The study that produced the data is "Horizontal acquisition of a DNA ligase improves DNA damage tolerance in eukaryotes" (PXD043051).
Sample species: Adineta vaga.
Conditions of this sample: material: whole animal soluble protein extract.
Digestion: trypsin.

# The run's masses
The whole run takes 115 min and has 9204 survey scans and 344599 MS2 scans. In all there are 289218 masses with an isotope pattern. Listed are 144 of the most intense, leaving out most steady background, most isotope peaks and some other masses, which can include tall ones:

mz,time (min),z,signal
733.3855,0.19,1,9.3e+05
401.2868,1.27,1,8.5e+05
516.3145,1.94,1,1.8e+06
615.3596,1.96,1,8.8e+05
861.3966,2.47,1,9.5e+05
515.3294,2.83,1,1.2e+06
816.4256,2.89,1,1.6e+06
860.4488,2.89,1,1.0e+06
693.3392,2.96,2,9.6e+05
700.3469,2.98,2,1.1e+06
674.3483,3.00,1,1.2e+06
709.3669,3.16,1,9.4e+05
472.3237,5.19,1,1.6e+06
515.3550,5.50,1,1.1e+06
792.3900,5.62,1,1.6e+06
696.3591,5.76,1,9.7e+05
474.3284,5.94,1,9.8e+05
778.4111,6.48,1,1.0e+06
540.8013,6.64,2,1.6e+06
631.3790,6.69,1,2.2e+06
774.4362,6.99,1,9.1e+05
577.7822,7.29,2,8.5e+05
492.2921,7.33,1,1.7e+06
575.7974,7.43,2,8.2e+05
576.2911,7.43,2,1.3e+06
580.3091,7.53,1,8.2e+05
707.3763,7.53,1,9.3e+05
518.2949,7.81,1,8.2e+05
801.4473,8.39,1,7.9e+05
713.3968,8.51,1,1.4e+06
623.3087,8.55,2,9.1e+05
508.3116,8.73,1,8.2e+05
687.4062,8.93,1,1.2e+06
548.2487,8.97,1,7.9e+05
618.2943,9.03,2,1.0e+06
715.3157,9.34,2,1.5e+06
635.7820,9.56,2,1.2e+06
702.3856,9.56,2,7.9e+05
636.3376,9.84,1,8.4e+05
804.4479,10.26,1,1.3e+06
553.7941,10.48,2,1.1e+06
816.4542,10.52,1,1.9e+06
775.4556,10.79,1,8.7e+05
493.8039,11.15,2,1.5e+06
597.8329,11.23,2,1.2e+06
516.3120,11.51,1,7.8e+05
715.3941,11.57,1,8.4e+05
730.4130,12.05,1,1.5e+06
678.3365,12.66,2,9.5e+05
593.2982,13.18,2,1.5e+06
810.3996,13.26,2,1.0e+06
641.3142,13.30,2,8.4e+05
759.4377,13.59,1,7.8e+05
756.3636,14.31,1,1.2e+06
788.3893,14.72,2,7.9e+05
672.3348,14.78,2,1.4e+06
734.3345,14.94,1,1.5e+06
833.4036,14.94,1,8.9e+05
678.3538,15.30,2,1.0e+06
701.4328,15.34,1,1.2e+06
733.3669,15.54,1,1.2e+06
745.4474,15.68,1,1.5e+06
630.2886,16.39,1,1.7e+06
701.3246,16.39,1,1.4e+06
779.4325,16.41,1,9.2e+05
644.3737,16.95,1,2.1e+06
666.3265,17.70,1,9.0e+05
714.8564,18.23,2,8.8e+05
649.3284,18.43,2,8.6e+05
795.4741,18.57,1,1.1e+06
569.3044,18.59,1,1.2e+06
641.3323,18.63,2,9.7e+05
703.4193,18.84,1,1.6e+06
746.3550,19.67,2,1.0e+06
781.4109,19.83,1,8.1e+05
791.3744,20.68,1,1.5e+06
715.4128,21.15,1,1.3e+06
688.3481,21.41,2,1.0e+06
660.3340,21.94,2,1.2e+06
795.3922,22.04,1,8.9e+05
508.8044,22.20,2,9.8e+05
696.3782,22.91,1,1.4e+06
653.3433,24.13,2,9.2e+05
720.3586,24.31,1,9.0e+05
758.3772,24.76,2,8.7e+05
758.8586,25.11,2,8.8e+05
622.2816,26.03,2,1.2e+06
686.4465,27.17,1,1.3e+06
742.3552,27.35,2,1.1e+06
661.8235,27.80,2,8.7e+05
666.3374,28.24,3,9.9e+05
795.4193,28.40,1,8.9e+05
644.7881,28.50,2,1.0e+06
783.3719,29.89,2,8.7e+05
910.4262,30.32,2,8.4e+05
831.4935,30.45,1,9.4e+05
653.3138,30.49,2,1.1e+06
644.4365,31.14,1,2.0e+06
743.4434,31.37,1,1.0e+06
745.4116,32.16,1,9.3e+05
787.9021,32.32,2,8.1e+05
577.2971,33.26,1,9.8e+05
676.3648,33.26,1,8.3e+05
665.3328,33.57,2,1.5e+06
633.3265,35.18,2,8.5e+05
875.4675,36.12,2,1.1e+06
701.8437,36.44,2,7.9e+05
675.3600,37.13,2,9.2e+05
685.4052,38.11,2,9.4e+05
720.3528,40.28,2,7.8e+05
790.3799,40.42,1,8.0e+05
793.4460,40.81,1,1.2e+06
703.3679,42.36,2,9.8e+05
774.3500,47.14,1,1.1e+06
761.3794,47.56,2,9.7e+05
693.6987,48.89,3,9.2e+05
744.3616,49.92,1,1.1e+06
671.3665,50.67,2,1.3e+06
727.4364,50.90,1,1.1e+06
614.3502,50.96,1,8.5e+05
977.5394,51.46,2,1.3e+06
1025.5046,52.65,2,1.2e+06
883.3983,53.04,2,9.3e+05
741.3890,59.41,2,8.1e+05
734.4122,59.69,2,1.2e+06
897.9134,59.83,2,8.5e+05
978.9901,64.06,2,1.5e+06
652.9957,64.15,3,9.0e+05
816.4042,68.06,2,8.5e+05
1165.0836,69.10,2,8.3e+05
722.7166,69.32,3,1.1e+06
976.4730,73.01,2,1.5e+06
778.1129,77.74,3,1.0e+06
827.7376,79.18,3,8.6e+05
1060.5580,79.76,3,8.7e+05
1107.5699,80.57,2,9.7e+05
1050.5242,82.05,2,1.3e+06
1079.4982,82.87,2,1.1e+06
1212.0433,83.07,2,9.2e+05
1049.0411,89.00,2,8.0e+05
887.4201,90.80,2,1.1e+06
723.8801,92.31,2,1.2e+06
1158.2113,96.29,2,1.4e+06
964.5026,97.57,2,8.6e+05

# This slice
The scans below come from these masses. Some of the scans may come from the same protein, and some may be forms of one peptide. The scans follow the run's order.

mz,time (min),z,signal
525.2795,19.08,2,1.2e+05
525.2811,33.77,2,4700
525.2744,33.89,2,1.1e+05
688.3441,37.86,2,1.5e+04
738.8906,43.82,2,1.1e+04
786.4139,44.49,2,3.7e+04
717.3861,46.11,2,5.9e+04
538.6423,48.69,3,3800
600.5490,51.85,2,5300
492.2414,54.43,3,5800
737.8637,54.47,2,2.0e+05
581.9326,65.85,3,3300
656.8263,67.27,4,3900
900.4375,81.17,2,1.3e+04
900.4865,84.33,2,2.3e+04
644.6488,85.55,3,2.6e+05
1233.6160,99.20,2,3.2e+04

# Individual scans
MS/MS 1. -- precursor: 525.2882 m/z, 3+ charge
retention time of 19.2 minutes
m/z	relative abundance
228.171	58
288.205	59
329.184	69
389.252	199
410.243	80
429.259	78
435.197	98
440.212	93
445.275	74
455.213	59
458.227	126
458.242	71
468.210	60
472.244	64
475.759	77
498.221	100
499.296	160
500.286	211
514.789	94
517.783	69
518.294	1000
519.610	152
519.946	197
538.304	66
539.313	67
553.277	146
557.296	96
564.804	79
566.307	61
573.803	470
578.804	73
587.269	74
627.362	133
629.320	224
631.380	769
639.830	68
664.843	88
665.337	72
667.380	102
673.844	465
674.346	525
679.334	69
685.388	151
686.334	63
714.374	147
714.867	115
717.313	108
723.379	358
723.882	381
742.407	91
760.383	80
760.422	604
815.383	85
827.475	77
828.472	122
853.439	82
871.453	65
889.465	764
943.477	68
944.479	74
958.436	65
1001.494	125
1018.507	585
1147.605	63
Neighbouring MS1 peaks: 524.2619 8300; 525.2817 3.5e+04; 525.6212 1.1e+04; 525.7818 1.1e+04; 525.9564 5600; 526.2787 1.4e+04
Candidate sequences: unassigned

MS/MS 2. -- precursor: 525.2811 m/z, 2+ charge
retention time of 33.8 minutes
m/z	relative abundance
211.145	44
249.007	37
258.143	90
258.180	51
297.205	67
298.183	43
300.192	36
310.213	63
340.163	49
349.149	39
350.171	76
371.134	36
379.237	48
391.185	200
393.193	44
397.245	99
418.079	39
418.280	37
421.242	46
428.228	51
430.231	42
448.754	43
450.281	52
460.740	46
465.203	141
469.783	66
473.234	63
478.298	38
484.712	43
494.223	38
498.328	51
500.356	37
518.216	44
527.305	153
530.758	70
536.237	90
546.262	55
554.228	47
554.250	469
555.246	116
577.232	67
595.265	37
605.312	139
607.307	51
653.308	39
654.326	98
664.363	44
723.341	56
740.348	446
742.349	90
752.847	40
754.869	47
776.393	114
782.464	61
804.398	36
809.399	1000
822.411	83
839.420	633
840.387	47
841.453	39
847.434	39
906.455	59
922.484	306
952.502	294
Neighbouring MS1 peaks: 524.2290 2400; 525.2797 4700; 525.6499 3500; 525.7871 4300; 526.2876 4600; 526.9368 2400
Candidate sequences: {"PLVSVYDEK": 0.99}
From: Large ribosomal subunit protein uL4 C-terminal domain-containing protein (EDS130_LOCUS1614, A0A813NFP3, Adineta ricciae)
Fragment ions:
391.19: y3
554.25: y4
653.31: y5
740.35: y6
839.42: y7
952.50: y8
211.15: b2
310.21: b3
397.25: b4
258.14: y2-H2O
536.24: y4-H2O
379.24: b4-H2O
478.30: b5-H2O
300.19: int LVS
350.17: int SVY
465.20: int SVYD

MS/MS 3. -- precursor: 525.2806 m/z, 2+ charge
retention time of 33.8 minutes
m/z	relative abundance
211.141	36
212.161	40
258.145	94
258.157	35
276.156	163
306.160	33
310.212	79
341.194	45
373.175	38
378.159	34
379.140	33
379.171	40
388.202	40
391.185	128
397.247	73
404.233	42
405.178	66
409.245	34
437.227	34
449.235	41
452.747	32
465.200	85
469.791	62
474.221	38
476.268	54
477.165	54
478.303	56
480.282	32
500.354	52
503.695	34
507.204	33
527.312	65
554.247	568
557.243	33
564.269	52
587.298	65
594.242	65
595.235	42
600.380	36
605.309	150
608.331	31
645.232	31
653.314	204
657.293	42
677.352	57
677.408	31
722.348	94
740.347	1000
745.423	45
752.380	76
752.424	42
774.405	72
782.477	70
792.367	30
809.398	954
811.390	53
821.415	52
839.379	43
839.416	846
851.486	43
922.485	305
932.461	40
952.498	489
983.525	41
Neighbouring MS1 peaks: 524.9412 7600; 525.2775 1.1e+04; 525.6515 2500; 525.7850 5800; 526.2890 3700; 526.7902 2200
The same precursor as scan 2 and at about the same time. The peaks in common include scan 2's b3, b4, y3, y4, y5, y6, y7 and y8.
Candidate sequences: {"PLVSVYDEK": 0.99}
From: Large ribosomal subunit protein uL4 C-terminal domain-containing protein (EDS130_LOCUS1614, A0A813NFP3, Adineta ricciae)
Fragment ions:
276.16: y2
391.19: y3
554.25: y4
653.31: y5
740.35: y6
839.42: y7
952.50: y8
211.14: b2
310.21: b3
397.25: b4
774.41: b7
258.15: y2-H2O
373.18: y3-H2O
821.42: y7-H2O
478.30: b5-H2O
465.20: int SVYD

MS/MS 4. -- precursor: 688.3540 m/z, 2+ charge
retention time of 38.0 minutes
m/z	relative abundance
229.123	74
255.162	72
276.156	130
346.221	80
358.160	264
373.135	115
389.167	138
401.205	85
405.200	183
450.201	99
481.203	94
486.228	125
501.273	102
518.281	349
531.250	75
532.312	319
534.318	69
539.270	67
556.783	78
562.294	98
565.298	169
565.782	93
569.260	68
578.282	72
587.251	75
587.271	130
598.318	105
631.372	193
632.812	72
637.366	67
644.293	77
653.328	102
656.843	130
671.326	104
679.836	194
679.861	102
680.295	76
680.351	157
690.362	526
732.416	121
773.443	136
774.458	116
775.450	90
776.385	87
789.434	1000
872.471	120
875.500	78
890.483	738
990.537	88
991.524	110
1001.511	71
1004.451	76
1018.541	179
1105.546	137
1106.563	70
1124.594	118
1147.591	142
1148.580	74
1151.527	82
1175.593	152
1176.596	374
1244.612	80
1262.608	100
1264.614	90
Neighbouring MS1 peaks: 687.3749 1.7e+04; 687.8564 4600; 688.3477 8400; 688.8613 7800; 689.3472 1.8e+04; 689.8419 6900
Candidate sequences: {"IDEQTGTIIEEK": 0.99}
From: P-type Cu(+) transporter (BJG266_LOCUS16209, A0A814YIE1, Adineta steineri)
Fragment ions:
276.16: y2
405.20: y3
518.28: y4
631.37: y5
732.42: y6
789.43: y7
890.48: y8
1018.54: y9
1147.59: y10
1262.61: y11
358.16: b3
486.23: b4
587.27: b5
644.29: b6
872.47: y8-H2O
1001.51: y9-NH3
565.30: y10-H2O 2+
565.78: y10-NH3 2+
1244.61: y11-H2O
569.26: b5-H2O
679.84: precursor-NH3 2+
373.14: int DEQ

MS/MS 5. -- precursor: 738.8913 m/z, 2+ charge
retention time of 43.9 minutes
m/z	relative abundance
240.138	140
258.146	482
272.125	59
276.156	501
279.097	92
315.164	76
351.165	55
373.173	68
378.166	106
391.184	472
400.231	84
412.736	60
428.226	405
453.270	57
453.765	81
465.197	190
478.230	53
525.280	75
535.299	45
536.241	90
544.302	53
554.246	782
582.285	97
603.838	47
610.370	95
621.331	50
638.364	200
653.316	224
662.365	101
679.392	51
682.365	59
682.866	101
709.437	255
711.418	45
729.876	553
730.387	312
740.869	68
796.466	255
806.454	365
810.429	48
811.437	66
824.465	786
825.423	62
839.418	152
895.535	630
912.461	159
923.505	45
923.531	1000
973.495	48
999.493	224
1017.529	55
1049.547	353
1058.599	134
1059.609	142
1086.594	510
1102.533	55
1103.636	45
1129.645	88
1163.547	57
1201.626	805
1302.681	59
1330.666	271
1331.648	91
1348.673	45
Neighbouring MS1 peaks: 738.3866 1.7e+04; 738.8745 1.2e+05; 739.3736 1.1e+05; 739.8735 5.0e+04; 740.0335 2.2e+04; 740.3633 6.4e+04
Relative to scan 2, the neutral mass is about 427.22 Da heavier. The peaks in common include scan 2's y3, y4, y5 and y7. Moved by the same mass: scan 2's b2 to 638.36 (b6 here), b4 to 824.47 (b8 here).
Candidate sequences: {"[+42.0106]-AASRPLVSVYDEK": 0.99}
From: Large ribosomal subunit protein uL4 C-terminal domain-containing protein (EDS130_LOCUS1614, A0A813NFP3, Adineta ricciae)
Fragment ions:
276.16: y2
391.18: y3
554.25: y4
653.32: y5
839.42: y7
1049.55: y9
682.37: y12 2+
272.13: b3
428.23: b4
525.28: b5
638.36: b6
824.47: b8
412.74: b8 2+
923.53: b9
1086.59: b10
1201.63: b11
1330.67: b12
258.15: y2-H2O
373.17: y3-H2O
536.24: y4-H2O
621.33: b6-NH3
806.45: b8-H2O
453.27: b9-H2O 2+
400.23: a4
610.37: a6
796.47: a8
895.54: a9
1058.60: a10
279.10: int YD
378.17: int VYD
465.20: int SVYD
1059.61: a10 iso1
Looks chimeric with: VSGAYSSYC[+57.0215]TIIR (2+, m/z 738.86): b5 478.23, y5 662.37, y7 912.46, y8 999.49

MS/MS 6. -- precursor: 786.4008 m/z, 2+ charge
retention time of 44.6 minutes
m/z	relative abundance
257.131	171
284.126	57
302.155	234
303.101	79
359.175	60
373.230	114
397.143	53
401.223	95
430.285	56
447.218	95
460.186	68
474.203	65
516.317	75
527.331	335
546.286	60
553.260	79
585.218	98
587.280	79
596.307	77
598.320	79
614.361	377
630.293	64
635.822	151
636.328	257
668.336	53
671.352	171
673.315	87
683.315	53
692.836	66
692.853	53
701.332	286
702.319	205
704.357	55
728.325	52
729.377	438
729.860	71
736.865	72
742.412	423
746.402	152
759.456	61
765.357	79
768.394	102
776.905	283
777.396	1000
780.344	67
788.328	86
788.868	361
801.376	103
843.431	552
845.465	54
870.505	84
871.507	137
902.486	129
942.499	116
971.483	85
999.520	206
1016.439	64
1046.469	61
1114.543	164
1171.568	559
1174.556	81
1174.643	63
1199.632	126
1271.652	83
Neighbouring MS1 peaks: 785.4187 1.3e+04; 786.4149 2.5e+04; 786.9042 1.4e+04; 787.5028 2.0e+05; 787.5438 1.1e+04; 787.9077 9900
Candidate sequences: {"VAMVGDGVNDSPALAR": 0.99}
From: P-type Cu(+) transporter (BJG266_LOCUS16209, A0A814YIE1, Adineta steineri)
Fragment ions:
430.29: y4
527.33: y5
614.36: y6
729.38: y7
843.43: y8
942.50: y9
999.52: y10
1114.54: y11
1171.57: y12
635.82: y13 2+
701.33: y14 2+
736.87: y15 2+
302.16: b3
401.22: b4
630.29: b7
692.84: y14-NH3 2+
777.40: precursor-H2O 2+
359.18: int AMVG

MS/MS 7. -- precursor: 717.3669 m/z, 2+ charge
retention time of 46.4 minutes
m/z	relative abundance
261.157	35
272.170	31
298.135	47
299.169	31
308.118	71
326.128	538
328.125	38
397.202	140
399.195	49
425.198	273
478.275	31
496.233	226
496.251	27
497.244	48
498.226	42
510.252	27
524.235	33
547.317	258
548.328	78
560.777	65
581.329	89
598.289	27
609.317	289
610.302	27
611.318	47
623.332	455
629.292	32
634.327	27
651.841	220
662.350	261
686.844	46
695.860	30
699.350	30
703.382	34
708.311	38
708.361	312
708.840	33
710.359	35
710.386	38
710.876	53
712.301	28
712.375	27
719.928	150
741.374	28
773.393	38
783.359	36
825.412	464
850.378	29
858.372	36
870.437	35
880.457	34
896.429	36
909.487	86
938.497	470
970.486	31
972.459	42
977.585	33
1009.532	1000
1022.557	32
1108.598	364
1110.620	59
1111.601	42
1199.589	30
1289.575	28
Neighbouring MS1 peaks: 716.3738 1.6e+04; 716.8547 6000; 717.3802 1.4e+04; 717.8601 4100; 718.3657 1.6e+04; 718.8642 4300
Candidate sequences: {"MGHVALYDTLTGR": 0.99}
From: Uncharacterized protein (EDS130_LOCUS20214, A0A813S9R7, Adineta ricciae)
Fragment ions:
547.32: y5
662.35: y6
825.41: y7
938.50: y8
1009.53: y9
1108.60: y10
623.33: y11 2+
651.84: y12 2+
326.13: b3
425.20: b4
496.23: b5
609.32: b6
308.12: b3-H2O
298.14: a3
397.20: a4
708.36: precursor-H2O 2+
708.84: precursor-NH3 2+

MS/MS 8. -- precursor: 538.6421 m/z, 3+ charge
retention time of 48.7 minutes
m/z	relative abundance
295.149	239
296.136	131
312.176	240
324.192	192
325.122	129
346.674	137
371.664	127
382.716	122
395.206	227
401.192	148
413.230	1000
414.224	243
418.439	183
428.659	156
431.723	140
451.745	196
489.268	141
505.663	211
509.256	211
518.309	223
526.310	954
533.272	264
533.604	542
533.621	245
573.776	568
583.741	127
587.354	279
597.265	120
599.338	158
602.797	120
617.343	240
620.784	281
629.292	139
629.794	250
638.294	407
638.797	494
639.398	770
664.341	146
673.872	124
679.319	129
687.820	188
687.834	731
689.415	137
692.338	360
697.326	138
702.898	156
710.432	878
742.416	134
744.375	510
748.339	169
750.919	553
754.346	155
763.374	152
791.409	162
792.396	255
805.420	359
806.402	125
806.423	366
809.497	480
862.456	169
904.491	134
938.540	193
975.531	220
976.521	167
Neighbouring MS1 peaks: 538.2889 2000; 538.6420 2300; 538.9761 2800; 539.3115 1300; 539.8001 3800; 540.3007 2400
Candidate sequences: no peptide assigned

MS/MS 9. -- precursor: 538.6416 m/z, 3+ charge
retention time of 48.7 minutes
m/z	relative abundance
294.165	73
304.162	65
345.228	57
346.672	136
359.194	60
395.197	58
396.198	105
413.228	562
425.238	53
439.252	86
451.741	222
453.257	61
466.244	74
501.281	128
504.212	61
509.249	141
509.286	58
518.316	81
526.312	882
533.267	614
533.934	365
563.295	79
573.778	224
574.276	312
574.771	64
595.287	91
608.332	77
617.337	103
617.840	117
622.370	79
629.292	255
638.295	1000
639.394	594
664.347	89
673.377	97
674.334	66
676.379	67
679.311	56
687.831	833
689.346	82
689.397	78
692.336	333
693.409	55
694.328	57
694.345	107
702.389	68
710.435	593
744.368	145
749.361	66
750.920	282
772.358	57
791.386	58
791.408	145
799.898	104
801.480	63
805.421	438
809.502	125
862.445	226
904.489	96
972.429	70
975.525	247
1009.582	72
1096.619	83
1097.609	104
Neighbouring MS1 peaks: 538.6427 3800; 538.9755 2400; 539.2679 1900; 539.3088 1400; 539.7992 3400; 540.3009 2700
Candidate sequences: unassigned

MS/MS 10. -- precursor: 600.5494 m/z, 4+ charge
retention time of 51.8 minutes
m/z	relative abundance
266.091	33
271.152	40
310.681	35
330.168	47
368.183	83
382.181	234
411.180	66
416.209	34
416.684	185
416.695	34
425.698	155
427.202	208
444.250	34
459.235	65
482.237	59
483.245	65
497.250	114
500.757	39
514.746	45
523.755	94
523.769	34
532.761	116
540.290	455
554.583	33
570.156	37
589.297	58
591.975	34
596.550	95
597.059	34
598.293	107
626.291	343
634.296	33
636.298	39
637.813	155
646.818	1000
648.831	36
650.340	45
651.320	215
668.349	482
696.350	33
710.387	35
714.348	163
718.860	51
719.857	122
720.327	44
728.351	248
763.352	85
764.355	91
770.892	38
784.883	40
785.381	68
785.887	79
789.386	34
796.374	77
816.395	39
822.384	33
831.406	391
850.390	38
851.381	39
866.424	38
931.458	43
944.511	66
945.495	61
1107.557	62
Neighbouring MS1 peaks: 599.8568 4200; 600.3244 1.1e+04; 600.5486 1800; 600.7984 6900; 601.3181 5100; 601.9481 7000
Candidate sequences: none found

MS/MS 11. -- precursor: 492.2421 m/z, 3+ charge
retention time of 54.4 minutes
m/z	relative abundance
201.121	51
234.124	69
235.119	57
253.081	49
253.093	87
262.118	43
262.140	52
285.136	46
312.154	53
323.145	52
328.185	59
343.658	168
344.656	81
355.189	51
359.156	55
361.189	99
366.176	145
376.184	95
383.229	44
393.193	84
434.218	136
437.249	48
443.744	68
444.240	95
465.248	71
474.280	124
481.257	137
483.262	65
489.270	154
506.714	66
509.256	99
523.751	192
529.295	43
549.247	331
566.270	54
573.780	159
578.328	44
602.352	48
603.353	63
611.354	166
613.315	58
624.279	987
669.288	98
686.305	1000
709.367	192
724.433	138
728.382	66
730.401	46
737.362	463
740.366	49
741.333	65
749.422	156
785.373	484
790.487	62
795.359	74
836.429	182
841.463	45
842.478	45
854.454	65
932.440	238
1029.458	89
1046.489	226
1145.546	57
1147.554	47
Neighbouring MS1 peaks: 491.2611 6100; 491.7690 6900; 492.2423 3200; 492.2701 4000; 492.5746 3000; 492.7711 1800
Candidate sequences: {"TDIVNFVHDQMR": 0.99}
From: Large ribosomal subunit protein uL4 C-terminal domain-containing protein (EDS130_LOCUS1614, A0A813NFP3, Adineta ricciae)
Fragment ions:
434.22: y3
549.25: y4
686.31: y5
343.66: y5 2+
785.37: y6
393.19: y6 2+
932.44: y7
1046.49: y8
523.75: y8 2+
1145.55: y9
669.29: y5-NH3
1029.46: y8-NH3
312.15: b3-H2O
328.19: int DIV
361.19: int VNF

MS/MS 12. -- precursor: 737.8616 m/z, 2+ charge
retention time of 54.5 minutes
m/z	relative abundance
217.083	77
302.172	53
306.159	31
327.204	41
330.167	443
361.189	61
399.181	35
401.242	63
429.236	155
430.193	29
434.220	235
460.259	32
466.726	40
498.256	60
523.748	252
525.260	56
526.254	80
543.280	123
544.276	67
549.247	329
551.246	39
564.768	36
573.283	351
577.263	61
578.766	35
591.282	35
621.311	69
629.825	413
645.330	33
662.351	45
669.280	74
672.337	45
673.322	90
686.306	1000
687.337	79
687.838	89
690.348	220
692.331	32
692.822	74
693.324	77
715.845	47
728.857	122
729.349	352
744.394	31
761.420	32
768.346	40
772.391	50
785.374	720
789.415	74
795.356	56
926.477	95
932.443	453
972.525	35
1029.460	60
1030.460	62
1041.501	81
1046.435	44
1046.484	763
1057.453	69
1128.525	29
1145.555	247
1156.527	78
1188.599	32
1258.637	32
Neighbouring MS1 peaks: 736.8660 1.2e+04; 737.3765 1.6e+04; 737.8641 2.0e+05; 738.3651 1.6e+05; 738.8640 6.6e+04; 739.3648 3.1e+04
Same neutral mass as scan 11, at another charge and at about the same time. Shared peaks include that scan's y3, y4, y5, y6, y7, y8, y8 2+ and y9.
Candidate sequences: {"TDIVNFVHDQMR": 0.99}
From: Large ribosomal subunit protein uL4 C-terminal domain-containing protein (EDS130_LOCUS1614, A0A813NFP3, Adineta ricciae)
Fragment ions:
306.16: y2
434.22: y3
549.25: y4
686.31: y5
785.37: y6
932.44: y7
466.73: y7 2+
1046.48: y8
523.75: y8 2+
1145.56: y9
573.28: y9 2+
1258.64: y10
629.83: y10 2+
687.34: y11 2+
217.08: b2
330.17: b3
429.24: b4
543.28: b5
690.35: b6
789.42: b7
926.48: b8
1041.50: b9
669.28: y5-NH3
768.35: y6-NH3
1029.46: y8-NH3
1128.53: y9-NH3
564.77: y9-NH3 2+
621.31: y10-NH3 2+
526.25: b5-NH3
672.34: b6-H2O
673.32: b6-NH3
772.39: b7-NH3
302.17: a3
401.24: a4
662.35: a6
761.42: a7
728.86: precursor-H2O 2+
729.35: precursor-NH3 2+
327.20: int IVN
361.19: int VNF
460.26: int VNFV
687.84: y11 2+ iso1
1030.46: y8-NH3 iso1

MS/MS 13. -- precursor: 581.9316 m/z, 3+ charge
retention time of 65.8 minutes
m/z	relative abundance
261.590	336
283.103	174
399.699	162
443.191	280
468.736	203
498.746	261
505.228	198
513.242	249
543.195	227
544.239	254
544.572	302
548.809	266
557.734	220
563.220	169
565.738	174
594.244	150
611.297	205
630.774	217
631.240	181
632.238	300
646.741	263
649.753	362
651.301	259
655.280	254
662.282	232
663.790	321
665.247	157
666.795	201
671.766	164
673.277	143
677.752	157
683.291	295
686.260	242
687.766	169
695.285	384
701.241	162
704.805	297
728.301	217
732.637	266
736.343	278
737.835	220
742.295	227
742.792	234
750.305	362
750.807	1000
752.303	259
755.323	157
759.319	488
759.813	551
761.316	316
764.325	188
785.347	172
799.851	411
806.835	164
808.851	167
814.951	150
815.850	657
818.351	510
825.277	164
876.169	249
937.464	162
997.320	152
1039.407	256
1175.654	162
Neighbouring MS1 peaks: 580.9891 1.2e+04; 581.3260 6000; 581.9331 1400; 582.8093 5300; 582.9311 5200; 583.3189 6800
Candidate sequences: unknown

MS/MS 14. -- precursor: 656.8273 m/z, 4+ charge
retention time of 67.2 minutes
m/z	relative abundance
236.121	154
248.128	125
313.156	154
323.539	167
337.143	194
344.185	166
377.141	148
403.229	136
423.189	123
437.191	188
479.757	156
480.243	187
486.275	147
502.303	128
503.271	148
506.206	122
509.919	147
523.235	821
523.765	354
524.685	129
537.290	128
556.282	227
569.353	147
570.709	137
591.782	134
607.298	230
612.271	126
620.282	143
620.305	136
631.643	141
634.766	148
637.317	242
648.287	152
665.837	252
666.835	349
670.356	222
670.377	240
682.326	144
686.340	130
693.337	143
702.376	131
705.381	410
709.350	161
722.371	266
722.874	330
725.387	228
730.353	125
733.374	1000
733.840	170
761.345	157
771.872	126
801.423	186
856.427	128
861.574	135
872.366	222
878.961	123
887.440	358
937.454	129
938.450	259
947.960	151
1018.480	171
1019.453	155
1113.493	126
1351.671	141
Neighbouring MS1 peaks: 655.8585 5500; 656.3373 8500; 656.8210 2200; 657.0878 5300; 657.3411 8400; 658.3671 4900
Candidate sequences: {"NRHDPLPQSIDGLYMSMLNHSAK": 0.90}
From: Ubiquitin-like domain-containing protein (XAT740_LOCUS36294, A0A815P1B2, Adineta ricciae)
Fragment ions:
556.28: y5
887.44: y8
1018.48: y9
733.84: y13 2+
523.24: b4
620.28: b5
733.37: b6
637.32: b11 2+
665.84: b12 2+
722.37: b13 2+
937.45: y17-H2O 2+
506.21: b4-NH3
705.38: a6
722.87: b13 2+ iso1

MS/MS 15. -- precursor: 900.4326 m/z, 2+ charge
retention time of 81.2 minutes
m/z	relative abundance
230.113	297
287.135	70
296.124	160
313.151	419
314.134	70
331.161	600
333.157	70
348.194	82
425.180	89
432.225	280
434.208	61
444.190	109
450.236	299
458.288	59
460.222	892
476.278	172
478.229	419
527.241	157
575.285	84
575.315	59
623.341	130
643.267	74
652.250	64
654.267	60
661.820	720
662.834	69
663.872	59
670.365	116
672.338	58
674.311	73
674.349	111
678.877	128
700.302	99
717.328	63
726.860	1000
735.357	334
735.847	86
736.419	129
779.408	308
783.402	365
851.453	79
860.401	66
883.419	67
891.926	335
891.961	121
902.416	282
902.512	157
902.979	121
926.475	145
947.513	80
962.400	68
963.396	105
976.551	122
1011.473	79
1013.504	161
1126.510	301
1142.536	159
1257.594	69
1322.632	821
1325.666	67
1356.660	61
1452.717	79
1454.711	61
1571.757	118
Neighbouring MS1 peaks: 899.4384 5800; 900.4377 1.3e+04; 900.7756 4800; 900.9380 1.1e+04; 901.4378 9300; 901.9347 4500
Candidate sequences: {"TQTFPVN[+0.9840]C[+57.0215]DLFDTLK": 0.99}
From: Ubiquitin-like domain-containing protein (XAT740_LOCUS36294, A0A815P1B2, Adineta ricciae)
Fragment ions:
476.28: y4
623.34: y5
736.42: y6
851.45: y7
1011.47: y8
1126.51: y9
1322.63: y11
661.82: y11 2+
735.36: y12 2+
230.11: b2
331.16: b3
478.23: b4
575.29: b5
674.35: b6
313.15: b3-H2O
314.13: b3-NH3
460.22: b4-H2O
450.24: a4
891.93: precursor-NH3 2+
700.30: int PVN[+0.9840]C[+57.0215]DL

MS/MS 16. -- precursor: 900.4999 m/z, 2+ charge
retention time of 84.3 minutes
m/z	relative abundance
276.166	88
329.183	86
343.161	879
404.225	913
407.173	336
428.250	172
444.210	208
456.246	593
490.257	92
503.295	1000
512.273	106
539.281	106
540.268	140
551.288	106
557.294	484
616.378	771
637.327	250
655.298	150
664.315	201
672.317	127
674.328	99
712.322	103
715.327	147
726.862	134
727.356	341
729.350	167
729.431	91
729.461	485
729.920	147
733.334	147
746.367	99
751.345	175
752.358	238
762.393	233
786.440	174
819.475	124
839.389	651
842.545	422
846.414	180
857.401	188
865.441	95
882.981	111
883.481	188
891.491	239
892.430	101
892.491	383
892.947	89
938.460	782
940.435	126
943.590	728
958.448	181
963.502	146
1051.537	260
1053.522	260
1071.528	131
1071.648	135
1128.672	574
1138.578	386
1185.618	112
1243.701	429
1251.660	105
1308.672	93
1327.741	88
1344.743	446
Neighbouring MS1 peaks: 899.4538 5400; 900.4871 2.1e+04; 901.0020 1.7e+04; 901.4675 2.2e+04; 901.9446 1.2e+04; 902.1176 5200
Candidate sequences: {"DLNITDGQTLLLVGATR": 0.90, "DLNLTDGQTLLLVGATR": 0.10}
From: Ubiquitin-like domain-containing protein (XAT740_LOCUS36294, A0A815P1B2, Adineta ricciae)
Fragment ions, assuming the first:
276.17: y2
404.23: y4
503.30: y5
616.38: y6
729.46: y7
842.55: y8
943.59: y9
1071.65: y10
1128.67: y11
1243.70: y12
1344.74: y13
786.44: y15 2+
343.16: b3
456.25: b4
557.29: b5
672.32: b6
857.40: b8
958.45: b9
1071.53: b10
539.28: b5-H2O
540.27: b5-NH3
655.30: b6-NH3
839.39: b8-H2O
940.44: b9-H2O
1053.52: b10-H2O
428.25: a4
891.49: precursor-H2O 2+
329.18: int NIT
444.21: int NITD

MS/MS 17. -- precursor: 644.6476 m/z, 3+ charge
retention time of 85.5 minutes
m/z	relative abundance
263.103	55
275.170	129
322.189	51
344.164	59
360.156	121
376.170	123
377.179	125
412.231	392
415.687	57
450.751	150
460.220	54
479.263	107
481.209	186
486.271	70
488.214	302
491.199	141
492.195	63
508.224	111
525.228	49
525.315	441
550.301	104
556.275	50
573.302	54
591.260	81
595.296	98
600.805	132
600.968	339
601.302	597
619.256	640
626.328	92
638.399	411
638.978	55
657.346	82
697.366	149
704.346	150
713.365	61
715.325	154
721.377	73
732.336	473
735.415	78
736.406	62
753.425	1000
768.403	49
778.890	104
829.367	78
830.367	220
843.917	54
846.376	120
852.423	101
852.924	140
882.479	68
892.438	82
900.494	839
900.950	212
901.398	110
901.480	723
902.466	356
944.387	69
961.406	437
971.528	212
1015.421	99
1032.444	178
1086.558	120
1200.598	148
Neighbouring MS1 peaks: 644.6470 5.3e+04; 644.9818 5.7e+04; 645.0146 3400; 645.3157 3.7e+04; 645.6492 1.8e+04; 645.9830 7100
Candidate sequences: unassigned

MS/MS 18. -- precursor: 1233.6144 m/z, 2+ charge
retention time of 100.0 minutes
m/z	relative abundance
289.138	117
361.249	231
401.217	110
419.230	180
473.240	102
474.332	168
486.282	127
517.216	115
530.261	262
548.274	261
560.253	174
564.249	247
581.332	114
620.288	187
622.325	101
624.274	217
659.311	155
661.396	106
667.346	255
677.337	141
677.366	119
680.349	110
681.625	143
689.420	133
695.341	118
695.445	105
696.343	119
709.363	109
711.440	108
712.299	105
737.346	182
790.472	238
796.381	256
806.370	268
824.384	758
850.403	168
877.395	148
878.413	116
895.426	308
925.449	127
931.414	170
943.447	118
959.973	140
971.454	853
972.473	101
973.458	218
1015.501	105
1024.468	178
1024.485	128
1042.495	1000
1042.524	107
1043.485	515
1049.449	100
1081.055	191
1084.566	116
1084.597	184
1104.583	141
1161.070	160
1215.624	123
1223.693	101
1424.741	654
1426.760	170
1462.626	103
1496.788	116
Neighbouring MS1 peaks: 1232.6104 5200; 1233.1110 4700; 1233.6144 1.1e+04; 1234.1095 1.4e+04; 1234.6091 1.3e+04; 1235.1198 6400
Candidate sequences: no reliable match

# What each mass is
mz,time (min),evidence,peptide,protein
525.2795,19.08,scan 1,not assigned,-
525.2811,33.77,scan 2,PLVSVYDEK,Large ribosomal subunit protein uL4 C-terminal domain-containing protein (A0A813NFP3)
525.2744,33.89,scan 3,PLVSVYDEK,Large ribosomal subunit protein uL4 C-terminal domain-containing protein (A0A813NFP3)
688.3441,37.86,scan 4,IDEQTGTIIEEK,P-type Cu(+) transporter (A0A814YIE1)
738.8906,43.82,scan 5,[+42.0106]-AASRPLVSVYDEK,Large ribosomal subunit protein uL4 C-terminal domain-containing protein (A0A813NFP3)
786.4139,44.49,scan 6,VAMVGDGVNDSPALAR,P-type Cu(+) transporter (A0A814YIE1)
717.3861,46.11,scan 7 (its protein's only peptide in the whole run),MGHVALYDTLTGR,Uncharacterized protein (A0A813S9R7) (rests on one peptide)
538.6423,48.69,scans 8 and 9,not assigned,-
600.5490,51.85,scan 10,not assigned,-
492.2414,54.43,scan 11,TDIVNFVHDQMR,Large ribosomal subunit protein uL4 C-terminal domain-containing protein (A0A813NFP3)
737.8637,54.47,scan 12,TDIVNFVHDQMR,Large ribosomal subunit protein uL4 C-terminal domain-containing protein (A0A813NFP3)
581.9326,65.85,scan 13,not assigned,-
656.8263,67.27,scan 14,NRHDPLPQSIDGLYMSMLNHSAK,Ubiquitin-like domain-containing protein (A0A815P1B2)
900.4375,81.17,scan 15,TQTFPVN[+0.9840]C[+57.0215]DLFDTLK,Ubiquitin-like domain-containing protein (A0A815P1B2)
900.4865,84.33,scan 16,DLNITDGQTLLLVGATR,Ubiquitin-like domain-containing protein (A0A815P1B2)
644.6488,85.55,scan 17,not assigned,-
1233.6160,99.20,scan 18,not assigned,-

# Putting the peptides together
- Scans 2, 3, 5, 11 and 12: 3 peptides of Large ribosomal subunit protein uL4 C-terminal domain-containing protein (EDS130_LOCUS1614, A0A813NFP3, Adineta ricciae). These scans cover residues 2-14 and 34-45 of its 409 residues.
- Scans 4 and 6: 2 peptides of P-type Cu(+) transporter (BJG266_LOCUS16209, A0A814YIE1, Adineta steineri). These scans cover residues 580-591 and 1039-1054 of its 1246 residues.
- Scans 14, 15 and 16: 3 peptides of Ubiquitin-like domain-containing protein (XAT740_LOCUS36294, A0A815P1B2, Adineta ricciae). These scans cover residues 35-49, 87-103 and 163-185 of its 562 residues.